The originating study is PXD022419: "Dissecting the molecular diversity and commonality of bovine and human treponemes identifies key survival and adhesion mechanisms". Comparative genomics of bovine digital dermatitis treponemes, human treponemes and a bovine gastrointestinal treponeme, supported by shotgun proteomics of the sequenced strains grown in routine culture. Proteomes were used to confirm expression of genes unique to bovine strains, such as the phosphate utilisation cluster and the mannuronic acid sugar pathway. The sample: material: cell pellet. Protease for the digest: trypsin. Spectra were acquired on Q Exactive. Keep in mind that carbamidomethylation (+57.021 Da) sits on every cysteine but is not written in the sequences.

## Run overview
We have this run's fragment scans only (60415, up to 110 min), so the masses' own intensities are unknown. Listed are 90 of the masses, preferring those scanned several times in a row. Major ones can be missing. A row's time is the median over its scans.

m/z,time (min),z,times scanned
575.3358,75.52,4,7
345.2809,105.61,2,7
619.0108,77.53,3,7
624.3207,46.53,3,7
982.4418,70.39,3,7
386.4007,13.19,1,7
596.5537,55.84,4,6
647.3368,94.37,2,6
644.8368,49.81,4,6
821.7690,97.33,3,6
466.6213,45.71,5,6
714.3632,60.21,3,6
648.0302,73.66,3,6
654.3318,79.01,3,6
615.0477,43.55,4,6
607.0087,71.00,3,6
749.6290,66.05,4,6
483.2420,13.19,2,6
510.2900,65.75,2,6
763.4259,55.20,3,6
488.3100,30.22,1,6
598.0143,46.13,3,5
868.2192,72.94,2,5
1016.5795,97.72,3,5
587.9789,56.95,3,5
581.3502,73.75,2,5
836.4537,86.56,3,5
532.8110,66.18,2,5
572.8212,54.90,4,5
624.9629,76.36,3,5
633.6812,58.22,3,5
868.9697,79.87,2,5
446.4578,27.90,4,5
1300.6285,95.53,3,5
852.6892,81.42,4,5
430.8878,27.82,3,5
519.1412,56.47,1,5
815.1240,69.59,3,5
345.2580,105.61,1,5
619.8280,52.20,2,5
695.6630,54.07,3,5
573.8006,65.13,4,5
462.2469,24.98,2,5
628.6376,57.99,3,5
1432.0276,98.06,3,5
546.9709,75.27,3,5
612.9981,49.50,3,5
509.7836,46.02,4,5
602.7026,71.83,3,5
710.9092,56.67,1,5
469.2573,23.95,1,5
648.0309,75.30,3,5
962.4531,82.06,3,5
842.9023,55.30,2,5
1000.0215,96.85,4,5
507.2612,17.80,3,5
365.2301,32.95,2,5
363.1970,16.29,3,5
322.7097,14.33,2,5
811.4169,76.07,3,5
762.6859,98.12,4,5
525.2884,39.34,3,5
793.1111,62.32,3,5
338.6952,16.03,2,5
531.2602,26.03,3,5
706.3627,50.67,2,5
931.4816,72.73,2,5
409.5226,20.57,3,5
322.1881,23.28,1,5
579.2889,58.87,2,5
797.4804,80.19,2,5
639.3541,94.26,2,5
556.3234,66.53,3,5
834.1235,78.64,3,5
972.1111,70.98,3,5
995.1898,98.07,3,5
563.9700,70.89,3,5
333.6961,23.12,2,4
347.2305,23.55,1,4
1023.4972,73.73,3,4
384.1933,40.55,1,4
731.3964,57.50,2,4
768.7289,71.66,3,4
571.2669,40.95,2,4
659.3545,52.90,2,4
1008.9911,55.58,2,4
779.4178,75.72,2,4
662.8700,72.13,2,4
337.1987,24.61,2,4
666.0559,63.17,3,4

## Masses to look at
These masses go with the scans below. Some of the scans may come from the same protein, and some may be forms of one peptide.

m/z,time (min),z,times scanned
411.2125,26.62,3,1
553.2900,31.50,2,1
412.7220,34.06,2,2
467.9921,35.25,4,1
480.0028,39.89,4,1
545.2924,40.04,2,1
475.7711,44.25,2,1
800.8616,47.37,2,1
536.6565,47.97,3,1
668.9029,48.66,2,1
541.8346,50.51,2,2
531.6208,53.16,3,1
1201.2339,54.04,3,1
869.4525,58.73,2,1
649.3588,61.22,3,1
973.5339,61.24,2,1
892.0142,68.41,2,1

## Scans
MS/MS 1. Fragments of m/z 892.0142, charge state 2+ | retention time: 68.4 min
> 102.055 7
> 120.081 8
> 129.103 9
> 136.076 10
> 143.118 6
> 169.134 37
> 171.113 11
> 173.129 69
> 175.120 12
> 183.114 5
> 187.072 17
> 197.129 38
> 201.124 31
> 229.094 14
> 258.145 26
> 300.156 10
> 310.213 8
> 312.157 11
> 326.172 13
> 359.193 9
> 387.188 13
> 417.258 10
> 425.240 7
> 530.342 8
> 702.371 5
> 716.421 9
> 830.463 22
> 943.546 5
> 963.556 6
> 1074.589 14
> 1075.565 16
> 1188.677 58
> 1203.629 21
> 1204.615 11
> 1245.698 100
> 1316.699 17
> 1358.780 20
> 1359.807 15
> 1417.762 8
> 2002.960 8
Fragment ions: 136.076 (imm Y) | 175.120 (y1) | 201.124 (a2) | 310.213 (internal-PVL) | 312.157 (internal-DPV) | 326.172 (b3) | 425.240 (b4) | 963.556 (y9) | 1074.589 (y10-NH3) | 1188.677 (y11) | 1245.698 (y12) | 1358.780 (y13)
Sequence: LDPVLGPQAALYSGIIR (90%)
From: Tetratricopeptide repeat protein (FUT82_03470, A0A0B7GV29, Treponema phagedenis)
Another precursor seems to contribute: SLGEIGINNNDETIEMINWINRK/3 at m/z 891.79, with 258.145 (b3) | 387.188 (b4) | 417.258 (y3) | 530.342 (y4) | 716.421 (y5) | 830.463 (y6) | 943.546 (y7) | 1203.629 (y9) | 1417.762 (y11)

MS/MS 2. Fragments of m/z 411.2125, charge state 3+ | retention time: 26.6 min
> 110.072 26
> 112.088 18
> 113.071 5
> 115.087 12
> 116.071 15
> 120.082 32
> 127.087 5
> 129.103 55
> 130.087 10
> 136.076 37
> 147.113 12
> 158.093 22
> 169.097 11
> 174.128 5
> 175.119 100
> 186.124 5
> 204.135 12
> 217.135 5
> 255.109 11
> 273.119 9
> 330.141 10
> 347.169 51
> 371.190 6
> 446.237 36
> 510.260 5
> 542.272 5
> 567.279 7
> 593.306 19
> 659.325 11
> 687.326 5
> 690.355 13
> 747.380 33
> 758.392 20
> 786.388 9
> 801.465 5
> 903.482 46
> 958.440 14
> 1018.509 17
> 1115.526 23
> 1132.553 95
Fragment ions: 112.088 (imm R-NH3) | 120.082 (imm F) | 158.093 (y1-NH3) | 175.119 (y1) | 186.124 (a2) | 273.119 (y2-NH3) | 330.141 (y3-NH3) | 347.169 (y3) | 446.237 (y4) | 542.272 (b5) | 593.306 (y5) | 690.355 (y6) | 747.380 (y7) | 758.392 (a7) | 786.388 (b7) | 903.482 (y8) | 1018.509 (y9) | 1115.526 (y10-NH3) | 1132.553 (y10)
Sequence: VNDRGPFVGDR (99%)
From: Probable endolytic peptidoglycan transglycosylase RlpA (rlpA, A0A0B7H2L3, Treponema phagedenis)

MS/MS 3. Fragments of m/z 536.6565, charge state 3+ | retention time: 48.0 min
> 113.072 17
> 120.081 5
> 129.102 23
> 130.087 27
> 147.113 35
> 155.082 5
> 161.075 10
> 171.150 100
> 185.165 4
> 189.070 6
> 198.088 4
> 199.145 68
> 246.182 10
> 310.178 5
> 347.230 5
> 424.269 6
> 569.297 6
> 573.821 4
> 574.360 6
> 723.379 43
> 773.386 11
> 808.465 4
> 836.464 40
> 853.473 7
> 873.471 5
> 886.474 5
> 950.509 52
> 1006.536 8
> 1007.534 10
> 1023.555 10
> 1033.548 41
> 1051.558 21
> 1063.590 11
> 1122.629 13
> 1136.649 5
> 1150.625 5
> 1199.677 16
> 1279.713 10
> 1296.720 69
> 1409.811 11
Fragment ions: 129.102 (y1-H2O) | 130.087 (y1-NH3) | 147.113 (y1) | 155.082 (internal-PG) | 171.150 (a2) | 199.145 (b2) | 246.182 (y2) | 347.230 (y3) | 424.269 (internal-PGIR) | 574.360 (y5) | 873.471 (y8) | 1199.677 (y11) | 1279.713 (y12-NH3) | 1296.720 (y12) | 1409.811 (y13)
Sequence: VVLPGIRPSDLNTVK (99%)
From: Probable endolytic peptidoglycan transglycosylase RlpA (rlpA, A0A0B7H2L3, Treponema phagedenis)

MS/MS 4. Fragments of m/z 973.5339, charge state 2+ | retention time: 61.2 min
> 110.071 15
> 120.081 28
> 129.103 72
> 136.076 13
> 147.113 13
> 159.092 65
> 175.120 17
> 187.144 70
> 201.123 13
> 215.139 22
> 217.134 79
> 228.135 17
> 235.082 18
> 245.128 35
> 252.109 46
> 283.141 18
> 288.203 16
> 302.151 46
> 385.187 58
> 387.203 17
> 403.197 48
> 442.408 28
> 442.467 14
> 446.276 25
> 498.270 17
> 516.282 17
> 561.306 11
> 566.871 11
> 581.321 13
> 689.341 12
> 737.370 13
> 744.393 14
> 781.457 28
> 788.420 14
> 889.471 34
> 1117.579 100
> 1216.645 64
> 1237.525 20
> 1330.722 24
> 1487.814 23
Fragment ions: 120.081 (imm F) | 129.103 (y1-H2O) | 147.113 (y1) | 187.144 (a2) | 215.139 (b2) | 302.151 (internal-PFG) | 403.197 (internal-PFGT) | 446.276 (y4) | 498.270 (b5-H2O) | 516.282 (b5) | 561.306 (y5) | 744.393 (y14^2) | 788.420 (y7) | 889.471 (y8) | 1117.579 (y10) | 1216.645 (y11) | 1487.814 (y14)
Sequence: TLPFGTLVEVTNLDNGKK (99%)
From: Probable endolytic peptidoglycan transglycosylase RlpA (rlpA, A0A0B7H2L3, Treponema phagedenis)

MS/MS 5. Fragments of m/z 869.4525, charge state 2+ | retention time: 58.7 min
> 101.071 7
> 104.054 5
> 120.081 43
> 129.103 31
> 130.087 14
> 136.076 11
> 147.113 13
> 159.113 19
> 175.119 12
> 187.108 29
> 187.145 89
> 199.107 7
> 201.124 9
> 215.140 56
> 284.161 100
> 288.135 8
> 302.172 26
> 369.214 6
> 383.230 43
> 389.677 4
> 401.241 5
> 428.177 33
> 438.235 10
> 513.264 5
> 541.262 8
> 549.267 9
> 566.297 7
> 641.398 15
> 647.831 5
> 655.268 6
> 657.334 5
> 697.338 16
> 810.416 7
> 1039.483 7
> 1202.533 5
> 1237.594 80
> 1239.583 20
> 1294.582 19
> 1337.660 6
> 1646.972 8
Fragment ions: no assignments
Sequence: unidentified
Seems to contain ions of: TISVVPTNDLMQSGFK/2 at m/z 868.95, with 147.113 (y1) | 215.140 (b2) | 302.172 (b3) | 401.241 (b4) | 438.235 (y4) | 566.297 (y5) | 697.338 (y6) | 810.416 (y7) | 1039.483 (y9) | 1237.594 (y11)

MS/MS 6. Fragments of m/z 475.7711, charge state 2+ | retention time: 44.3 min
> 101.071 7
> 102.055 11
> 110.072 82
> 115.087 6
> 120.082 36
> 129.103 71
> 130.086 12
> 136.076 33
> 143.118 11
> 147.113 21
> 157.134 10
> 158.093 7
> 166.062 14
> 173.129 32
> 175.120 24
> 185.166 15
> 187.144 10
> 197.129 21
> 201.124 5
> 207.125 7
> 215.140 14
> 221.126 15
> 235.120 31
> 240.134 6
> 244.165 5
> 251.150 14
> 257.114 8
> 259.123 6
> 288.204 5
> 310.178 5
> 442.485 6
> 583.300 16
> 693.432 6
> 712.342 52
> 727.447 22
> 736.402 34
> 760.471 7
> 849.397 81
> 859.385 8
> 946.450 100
Fragment ions: 102.055 (imm E) | 120.082 (imm F) | 129.103 (y1-H2O) | 130.086 (y1-NH3) | 147.113 (y1) | 187.144 (a2) | 197.129 (b2-H2O) | 215.140 (b2) | 736.402 (y6)
Sequence: TIAEFNKK (25%)
From: TIGR02677 family protein (FUT82_14665, A0A0B7GVF7, Treponema phagedenis), if the peptide is right

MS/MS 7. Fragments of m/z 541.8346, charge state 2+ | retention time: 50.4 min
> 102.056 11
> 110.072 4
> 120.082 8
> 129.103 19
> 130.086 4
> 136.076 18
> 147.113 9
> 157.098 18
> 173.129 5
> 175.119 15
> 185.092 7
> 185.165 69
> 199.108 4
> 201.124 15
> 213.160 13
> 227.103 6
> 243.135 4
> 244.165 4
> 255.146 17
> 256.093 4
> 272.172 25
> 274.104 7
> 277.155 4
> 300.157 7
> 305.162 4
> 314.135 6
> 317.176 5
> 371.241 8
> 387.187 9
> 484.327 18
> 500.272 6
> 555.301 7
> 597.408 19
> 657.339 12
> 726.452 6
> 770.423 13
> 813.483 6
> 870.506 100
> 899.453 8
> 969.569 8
Fragment ions: 102.056 (imm E) | 129.103 (internal-VG-CO) | 157.098 (internal-VG) | 175.119 (y1) | 185.165 (a2) | 213.160 (b2) | 243.135 (internal-EL) | 255.146 (y2-NH3) | 256.093 (internal-GSE-H2O) | 272.172 (y2) | 274.104 (internal-GSE) | 371.241 (y3) | 387.187 (internal-GSEL) | 484.327 (y4) | 597.408 (y5) | 726.452 (y6) | 813.483 (y7) | 870.506 (y8) | 969.569 (y9)
Sequence: LVGSELLVPR (99%)
From: Ribosome maturation factor RimM (rimM, A0A0B7GVM9, Treponema phagedenis)

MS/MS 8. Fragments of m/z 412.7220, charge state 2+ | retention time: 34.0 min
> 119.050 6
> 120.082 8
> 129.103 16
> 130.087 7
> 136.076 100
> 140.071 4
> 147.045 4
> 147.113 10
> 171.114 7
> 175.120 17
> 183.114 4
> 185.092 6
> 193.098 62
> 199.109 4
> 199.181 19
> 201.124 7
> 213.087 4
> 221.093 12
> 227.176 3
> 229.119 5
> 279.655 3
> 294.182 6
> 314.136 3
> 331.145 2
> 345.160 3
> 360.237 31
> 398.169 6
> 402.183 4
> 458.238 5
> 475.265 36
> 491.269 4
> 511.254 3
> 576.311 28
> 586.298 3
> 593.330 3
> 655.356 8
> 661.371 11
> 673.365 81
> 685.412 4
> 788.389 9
Fragment ions: 129.103 (y1-H2O) | 130.087 (y1-NH3) | 136.076 (imm Y) | 147.113 (y1) | 193.098 (a2) | 221.093 (b2) | 331.145 (internal-GIC) | 345.160 (internal-ICA) | 402.183 (internal-GICA) | 491.269 (y4) | 661.371 (y6)
Sequence: YGICAIK (95%)
From: Tetratricopeptide repeat protein (FUT82_03470, A0A0B7GV29, Treponema phagedenis)

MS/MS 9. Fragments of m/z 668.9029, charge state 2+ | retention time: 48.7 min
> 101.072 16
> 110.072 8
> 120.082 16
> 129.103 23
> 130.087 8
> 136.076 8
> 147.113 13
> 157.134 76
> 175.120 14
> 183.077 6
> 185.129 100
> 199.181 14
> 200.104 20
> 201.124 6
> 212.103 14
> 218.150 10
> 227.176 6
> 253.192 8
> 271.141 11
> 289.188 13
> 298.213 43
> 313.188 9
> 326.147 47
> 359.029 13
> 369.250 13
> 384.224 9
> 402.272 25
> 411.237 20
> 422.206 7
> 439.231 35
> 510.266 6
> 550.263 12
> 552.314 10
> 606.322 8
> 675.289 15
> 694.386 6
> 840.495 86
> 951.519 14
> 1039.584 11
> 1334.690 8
Fragment ions: 101.072 (imm Q) | 129.103 (y1-H2O) | 130.087 (y1-NH3) | 147.113 (y1) | 157.134 (a2) | 185.129 (b2) | 199.181 (internal-LI-CO) | 200.104 (internal-AQ) | 201.124 (y2-NH3) | 212.103 (internal-PN) | 218.150 (y2) | 227.176 (internal-LI) | 289.188 (y3) | 298.213 (b3) | 313.188 (internal-IAQ) | 326.147 (internal-PNN) | 369.250 (b4) | 402.272 (y4) | 439.231 (internal-PNNI) | 552.314 (internal-PNNIL) | 840.495 (y8) | 951.519 (y9-NH3) | 1039.584 (y10)
Sequence: ALIAQPNNILAAK (99%)
From: Tetratricopeptide repeat protein (FUT82_03470, A0A0B7GV29, Treponema phagedenis)

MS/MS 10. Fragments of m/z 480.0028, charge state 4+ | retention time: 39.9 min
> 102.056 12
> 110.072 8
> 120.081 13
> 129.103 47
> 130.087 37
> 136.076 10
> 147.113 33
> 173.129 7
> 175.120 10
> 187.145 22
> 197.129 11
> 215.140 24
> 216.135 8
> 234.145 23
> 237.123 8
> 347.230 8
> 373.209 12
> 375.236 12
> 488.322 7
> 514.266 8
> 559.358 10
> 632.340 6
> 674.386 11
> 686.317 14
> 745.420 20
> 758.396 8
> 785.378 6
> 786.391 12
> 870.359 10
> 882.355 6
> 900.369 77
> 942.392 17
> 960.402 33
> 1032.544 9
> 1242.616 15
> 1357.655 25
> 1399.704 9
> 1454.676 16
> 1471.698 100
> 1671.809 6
Fragment ions: 102.056 (imm E) | 120.081 (imm F) | 129.103 (y1-H2O) | 130.087 (y1-NH3) | 147.113 (y1) | 216.135 (y2-H2O) | 234.145 (y2) | 347.230 (y3) | 758.396 (a7) | 786.391 (b7) | 1032.544 (y9)
Sequence: VNDRGPFVGDREIDLSK (90%)
From: Probable endolytic peptidoglycan transglycosylase RlpA (rlpA, A0A0B7H2L3, Treponema phagedenis)

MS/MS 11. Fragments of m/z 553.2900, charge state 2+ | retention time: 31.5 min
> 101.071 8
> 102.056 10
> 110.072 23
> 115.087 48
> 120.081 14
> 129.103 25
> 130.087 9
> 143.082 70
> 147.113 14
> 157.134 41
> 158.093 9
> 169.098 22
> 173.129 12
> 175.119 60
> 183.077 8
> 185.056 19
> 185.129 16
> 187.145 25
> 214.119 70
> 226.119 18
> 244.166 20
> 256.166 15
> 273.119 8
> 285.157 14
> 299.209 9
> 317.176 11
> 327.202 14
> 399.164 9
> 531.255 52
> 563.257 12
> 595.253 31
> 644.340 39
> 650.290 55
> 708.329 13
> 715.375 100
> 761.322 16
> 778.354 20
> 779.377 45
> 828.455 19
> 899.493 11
Fragment ions: 115.087 (a2) | 143.082 (b2) | 157.134 (internal-AI-CO) | 158.093 (y1-NH3) | 175.119 (y1) | 185.129 (internal-AI) | 214.119 (b3) | 256.166 (internal-AAI) | 273.119 (y2-NH3) | 299.209 (a4) | 327.202 (b4) | 531.255 (y5-CH4SO) | 595.253 (y5) | 644.340 (y6-CH4SO) | 708.329 (y6) | 715.375 (b8) | 779.377 (y7) | 828.455 (y8-CH4SO) | 899.493 (y9-CH4SO)
Sequence: AAAIAIGM[+15.9949]TDR (99%)
From: Probable endolytic peptidoglycan transglycosylase RlpA (rlpA, A0A0B7H2L3, Treponema phagedenis)

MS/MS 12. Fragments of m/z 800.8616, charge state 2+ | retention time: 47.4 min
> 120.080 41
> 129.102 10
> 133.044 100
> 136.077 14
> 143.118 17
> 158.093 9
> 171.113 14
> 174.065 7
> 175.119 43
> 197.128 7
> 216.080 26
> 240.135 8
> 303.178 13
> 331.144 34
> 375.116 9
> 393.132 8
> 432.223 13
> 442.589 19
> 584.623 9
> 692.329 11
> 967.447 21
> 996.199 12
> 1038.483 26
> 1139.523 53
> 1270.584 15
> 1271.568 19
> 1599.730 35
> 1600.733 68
Fragment ions: 120.080 (imm F) | 133.044 (imm C(cam)) | 143.118 (a2) | 158.093 (y1-NH3) | 171.113 (b2) | 175.119 (y1) | 303.178 (y3) | 331.144 (b3) | 432.223 (y4) | 967.447 (y9) | 1038.483 (y10) | 1139.523 (y11) | 1270.584 (y12)
Sequence: GICMTAGTFTEEAGR (99%)
From: Tetratricopeptide repeat protein (FUT82_03470, A0A0B7GV29, Treponema phagedenis)

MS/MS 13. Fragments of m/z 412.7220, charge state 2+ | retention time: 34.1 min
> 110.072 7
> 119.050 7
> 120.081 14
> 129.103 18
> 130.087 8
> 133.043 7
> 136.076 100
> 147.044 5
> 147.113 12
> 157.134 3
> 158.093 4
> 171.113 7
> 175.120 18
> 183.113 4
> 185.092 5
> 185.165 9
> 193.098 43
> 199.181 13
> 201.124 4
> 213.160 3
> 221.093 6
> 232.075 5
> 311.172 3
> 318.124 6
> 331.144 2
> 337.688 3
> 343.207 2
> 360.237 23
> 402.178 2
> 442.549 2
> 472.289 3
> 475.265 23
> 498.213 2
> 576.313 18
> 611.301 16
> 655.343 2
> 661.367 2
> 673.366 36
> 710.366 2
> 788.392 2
Same precursor as scan 8 and at about the same time. The peaks in common include that scan's b2, y1 and y6.
Fragment ions: 129.103 (y1-H2O) | 130.087 (y1-NH3) | 133.043 (imm C(cam)) | 136.076 (imm Y) | 147.113 (y1) | 193.098 (a2) | 221.093 (b2) | 331.144 (internal-GIC) | 402.178 (internal-GICA) | 661.367 (y6)
Sequence: YGICAIK (75%)
From: Tetratricopeptide repeat protein (FUT82_03470, A0A0B7GV29, Treponema phagedenis), if the peptide is right

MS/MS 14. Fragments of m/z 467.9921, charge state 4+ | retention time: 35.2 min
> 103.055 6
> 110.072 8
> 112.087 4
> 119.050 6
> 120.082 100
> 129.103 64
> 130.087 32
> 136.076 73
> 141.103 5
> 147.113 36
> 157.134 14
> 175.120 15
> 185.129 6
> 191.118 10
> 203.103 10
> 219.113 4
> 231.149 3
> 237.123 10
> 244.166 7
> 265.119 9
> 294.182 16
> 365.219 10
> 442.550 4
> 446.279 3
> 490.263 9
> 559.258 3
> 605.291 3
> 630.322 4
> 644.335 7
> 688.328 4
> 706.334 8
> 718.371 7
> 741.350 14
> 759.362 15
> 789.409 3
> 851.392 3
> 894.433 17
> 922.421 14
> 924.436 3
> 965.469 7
Fragment ions: 112.087 (imm R-NH3) | 120.082 (imm F) | 136.076 (imm Y) | 141.103 (b3-H2O^2) | 175.120 (y1) | 237.123 (y4-NH3^2) | 446.279 (b4) | 490.263 (y4) | 605.291 (y5) | 688.328 (y6-H2O) | 706.334 (y6)
Sequence: KLGFEPAYEKTDESVR (90%)
From: Probable endolytic peptidoglycan transglycosylase RlpA (rlpA, A0A0B7H2L3, Treponema phagedenis)

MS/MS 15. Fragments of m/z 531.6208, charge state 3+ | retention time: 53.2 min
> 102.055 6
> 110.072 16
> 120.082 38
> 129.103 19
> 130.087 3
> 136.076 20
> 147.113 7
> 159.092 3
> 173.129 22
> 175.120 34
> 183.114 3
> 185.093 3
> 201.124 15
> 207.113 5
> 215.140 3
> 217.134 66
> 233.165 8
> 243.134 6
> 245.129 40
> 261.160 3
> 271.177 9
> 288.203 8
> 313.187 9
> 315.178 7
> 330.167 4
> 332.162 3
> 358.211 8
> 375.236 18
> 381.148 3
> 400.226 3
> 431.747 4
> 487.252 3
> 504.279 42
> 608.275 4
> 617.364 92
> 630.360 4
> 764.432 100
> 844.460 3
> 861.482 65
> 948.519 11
Fragment ions: 102.055 (imm E) | 110.072 (imm H) | 175.120 (y1) | 271.177 (y2-NH3) | 288.203 (y2) | 381.148 (b3) | 400.226 (y3-NH3) | 608.275 (b5) | 630.360 (y5)
Sequence: HENINLEIVNELR (90%)
From: Tetratricopeptide repeat protein (FUT82_03470, A0A0B7GV29, Treponema phagedenis)
Another precursor seems to contribute: ISPFIESLR/2 at m/z 531.30, with 201.124 (b2) | 375.236 (y3) | 504.279 (y4) | 617.364 (y5) | 764.432 (y6) | 861.482 (y7) | 948.519 (y8)

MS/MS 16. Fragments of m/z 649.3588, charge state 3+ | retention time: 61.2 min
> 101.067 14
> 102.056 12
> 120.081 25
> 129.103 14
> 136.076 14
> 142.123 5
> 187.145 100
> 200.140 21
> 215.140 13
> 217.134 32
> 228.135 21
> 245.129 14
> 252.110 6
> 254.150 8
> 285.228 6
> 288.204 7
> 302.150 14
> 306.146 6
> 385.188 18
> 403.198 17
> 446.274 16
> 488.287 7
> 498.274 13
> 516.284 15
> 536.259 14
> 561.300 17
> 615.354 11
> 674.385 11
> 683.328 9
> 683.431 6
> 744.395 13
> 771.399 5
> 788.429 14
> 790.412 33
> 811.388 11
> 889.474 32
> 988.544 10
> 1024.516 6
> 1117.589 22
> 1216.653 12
Same neutral mass as scan 4, in a different charge state and at about the same time. Recurring here: scan 4's b2, b5, y4, y5, y7, y8, y10 and y11.
Fragment ions: 102.056 (imm E) | 120.081 (imm F) | 129.103 (y1-H2O) | 187.145 (a2) | 200.140 (internal-NL-CO) | 215.140 (b2) | 217.134 (internal-PF-CO) | 228.135 (internal-NL) | 245.129 (internal-PF) | 302.150 (internal-PFG) | 306.146 (internal-FGT) | 403.198 (internal-PFGT) | 446.274 (y4) | 488.287 (a5) | 498.274 (b5-H2O) | 516.284 (b5) | 561.300 (y5) | 615.354 (internal-PFGTLV) | 674.385 (y6) | 771.399 (y7-NH3) | 788.429 (y7) | 889.474 (y8) | 988.544 (y9) | 1117.589 (y10) | 1216.653 (y11)
Sequence: TLPFGTLVEVTNLDNGKK (99%)
From: Probable endolytic peptidoglycan transglycosylase RlpA (rlpA, A0A0B7H2L3, Treponema phagedenis)
Another precursor seems to contribute: NHVNAFQLAYPEFELR/3 at m/z 650.00, with 252.110 (b2) | 288.204 (y2) | 536.259 (b5) | 683.328 (b6) | 790.412 (y6) | 811.388 (b7) | 1024.516 (y8)

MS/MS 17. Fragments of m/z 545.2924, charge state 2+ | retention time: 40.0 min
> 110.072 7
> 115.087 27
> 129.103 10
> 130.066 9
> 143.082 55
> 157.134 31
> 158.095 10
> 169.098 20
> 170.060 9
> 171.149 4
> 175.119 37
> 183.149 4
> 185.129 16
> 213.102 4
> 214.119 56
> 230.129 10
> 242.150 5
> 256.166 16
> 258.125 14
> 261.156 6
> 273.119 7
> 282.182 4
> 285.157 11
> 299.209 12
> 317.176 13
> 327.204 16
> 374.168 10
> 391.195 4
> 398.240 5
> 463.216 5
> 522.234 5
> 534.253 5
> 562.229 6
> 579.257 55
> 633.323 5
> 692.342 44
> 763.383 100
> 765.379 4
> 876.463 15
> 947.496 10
Relative to scan 11, this peptide measures about 16.00 Da lighter. Recurring here: that scan's b2, b3, b4 and y1. Shifted by that mass: that scan's y5 to 579.257, y6 to 692.342, y7 to 763.383.
Fragment ions: 115.087 (a2) | 143.082 (b2) | 157.134 (internal-AI-CO) | 158.095 (y1-NH3) | 175.119 (y1) | 185.129 (internal-AI) | 214.119 (b3) | 242.150 (internal-AIG) | 256.166 (internal-AAI) | 273.119 (y2-NH3) | 299.209 (a4) | 327.204 (b4) | 374.168 (y3-NH3) | 391.195 (y3) | 398.240 (b5) | 522.234 (y4) | 562.229 (y5-NH3) | 579.257 (y5) | 692.342 (y6) | 763.383 (y7) | 876.463 (y8) | 947.496 (y9)
Sequence: AAAIAIGMTDR (99%)
From: Probable endolytic peptidoglycan transglycosylase RlpA (rlpA, A0A0B7H2L3, Treponema phagedenis)

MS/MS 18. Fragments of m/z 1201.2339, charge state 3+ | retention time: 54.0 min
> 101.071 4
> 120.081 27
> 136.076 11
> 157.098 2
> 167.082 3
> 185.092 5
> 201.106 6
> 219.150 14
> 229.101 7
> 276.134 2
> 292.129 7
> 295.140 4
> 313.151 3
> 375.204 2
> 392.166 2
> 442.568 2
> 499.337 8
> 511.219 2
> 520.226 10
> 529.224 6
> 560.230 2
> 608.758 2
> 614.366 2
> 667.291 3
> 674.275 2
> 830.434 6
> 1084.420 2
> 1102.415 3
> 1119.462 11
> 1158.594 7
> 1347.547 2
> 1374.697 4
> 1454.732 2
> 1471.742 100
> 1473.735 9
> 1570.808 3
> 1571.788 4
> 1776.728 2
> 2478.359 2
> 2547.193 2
Fragment ions: 101.071 (imm Q) | 120.081 (imm F) | 136.076 (imm Y) | 157.098 (internal-PS-CO) | 167.082 (internal-PS-H2O) | 185.092 (internal-PS) | 201.106 (internal-PM-CO) | 219.150 (a2) | 229.101 (internal-PM) | 276.134 (internal-QF) | 292.129 (internal-YQ) | 295.140 (internal-PSQ-H2O) | 313.151 (internal-PSQ) | 375.204 (internal-QFV) | 392.166 (internal-PMY) | 499.337 (y4) | 520.226 (internal-PMYQ) | 529.224 (internal-PSQTD) | 614.366 (y5) | 667.291 (internal-PMYQF) | 830.434 (y7) | 1158.594 (y11) | 1374.697 (y13) | 1454.732 (y14-NH3) | 1471.742 (y14) | 1570.808 (y15)
Sequence: FVPSQTDSGSSSNAPMYQFVPSEGGTISEDRPVK (60%)
From: Probable endolytic peptidoglycan transglycosylase RlpA (rlpA, A0A0B7H2L3, Treponema phagedenis), if the peptide is right

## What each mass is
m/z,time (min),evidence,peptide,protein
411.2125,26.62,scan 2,VNDRGPFVGDR,rlpA
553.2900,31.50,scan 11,AAAIAIGM[+15.9949]TDR,rlpA
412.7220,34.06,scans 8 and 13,YGICAIK,Tetratricopeptide repeat protein (A0A0B7GV29)
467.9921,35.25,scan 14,KLGFEPAYEKTDESVR,rlpA
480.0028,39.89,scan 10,VNDRGPFVGDREIDLSK,rlpA
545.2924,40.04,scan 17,AAAIAIGMTDR,rlpA
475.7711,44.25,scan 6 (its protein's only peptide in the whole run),TIAEFNKK (only a guess),"TIGR02677 family protein (A0A0B7GVF7), if the peptide is right (rests on one peptide)"
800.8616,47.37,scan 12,GICMTAGTFTEEAGR,Tetratricopeptide repeat protein (A0A0B7GV29)
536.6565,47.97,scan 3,VVLPGIRPSDLNTVK,rlpA
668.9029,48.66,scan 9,ALIAQPNNILAAK,Tetratricopeptide repeat protein (A0A0B7GV29)
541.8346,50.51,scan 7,LVGSELLVPR,rimM
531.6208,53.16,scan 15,HENINLEIVNELR,Tetratricopeptide repeat protein (A0A0B7GV29)
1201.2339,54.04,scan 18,FVPSQTDSGSSSNAPMYQFVPSEGGTISEDRPVK (uncertain),"rlpA, if the peptide is right"
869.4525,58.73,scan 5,unknown,-
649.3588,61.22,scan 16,TLPFGTLVEVTNLDNGKK,rlpA
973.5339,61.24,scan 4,TLPFGTLVEVTNLDNGKK,rlpA
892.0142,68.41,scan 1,LDPVLGPQAALYSGIIR,Tetratricopeptide repeat protein (A0A0B7GV29)

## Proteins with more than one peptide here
- Scans 1, 8, 9, 12 and 15: 5 peptides of Tetratricopeptide repeat protein (FUT82_03470, A0A0B7GV29, Treponema phagedenis). These scans cover residues 102-108, 156-168, 226-242, 261-273 and 408-422 of its 445 residues. Scan 13 may belong here too.
- Scans 2, 3, 4, 10, 11, 14, 16 and 17: 6 peptides of Probable endolytic peptidoglycan transglycosylase RlpA (rlpA, A0A0B7H2L3, Treponema phagedenis). These scans cover residues 60-77, 82-109 and 333-363 of its 381 residues. Scan 18 may belong here too.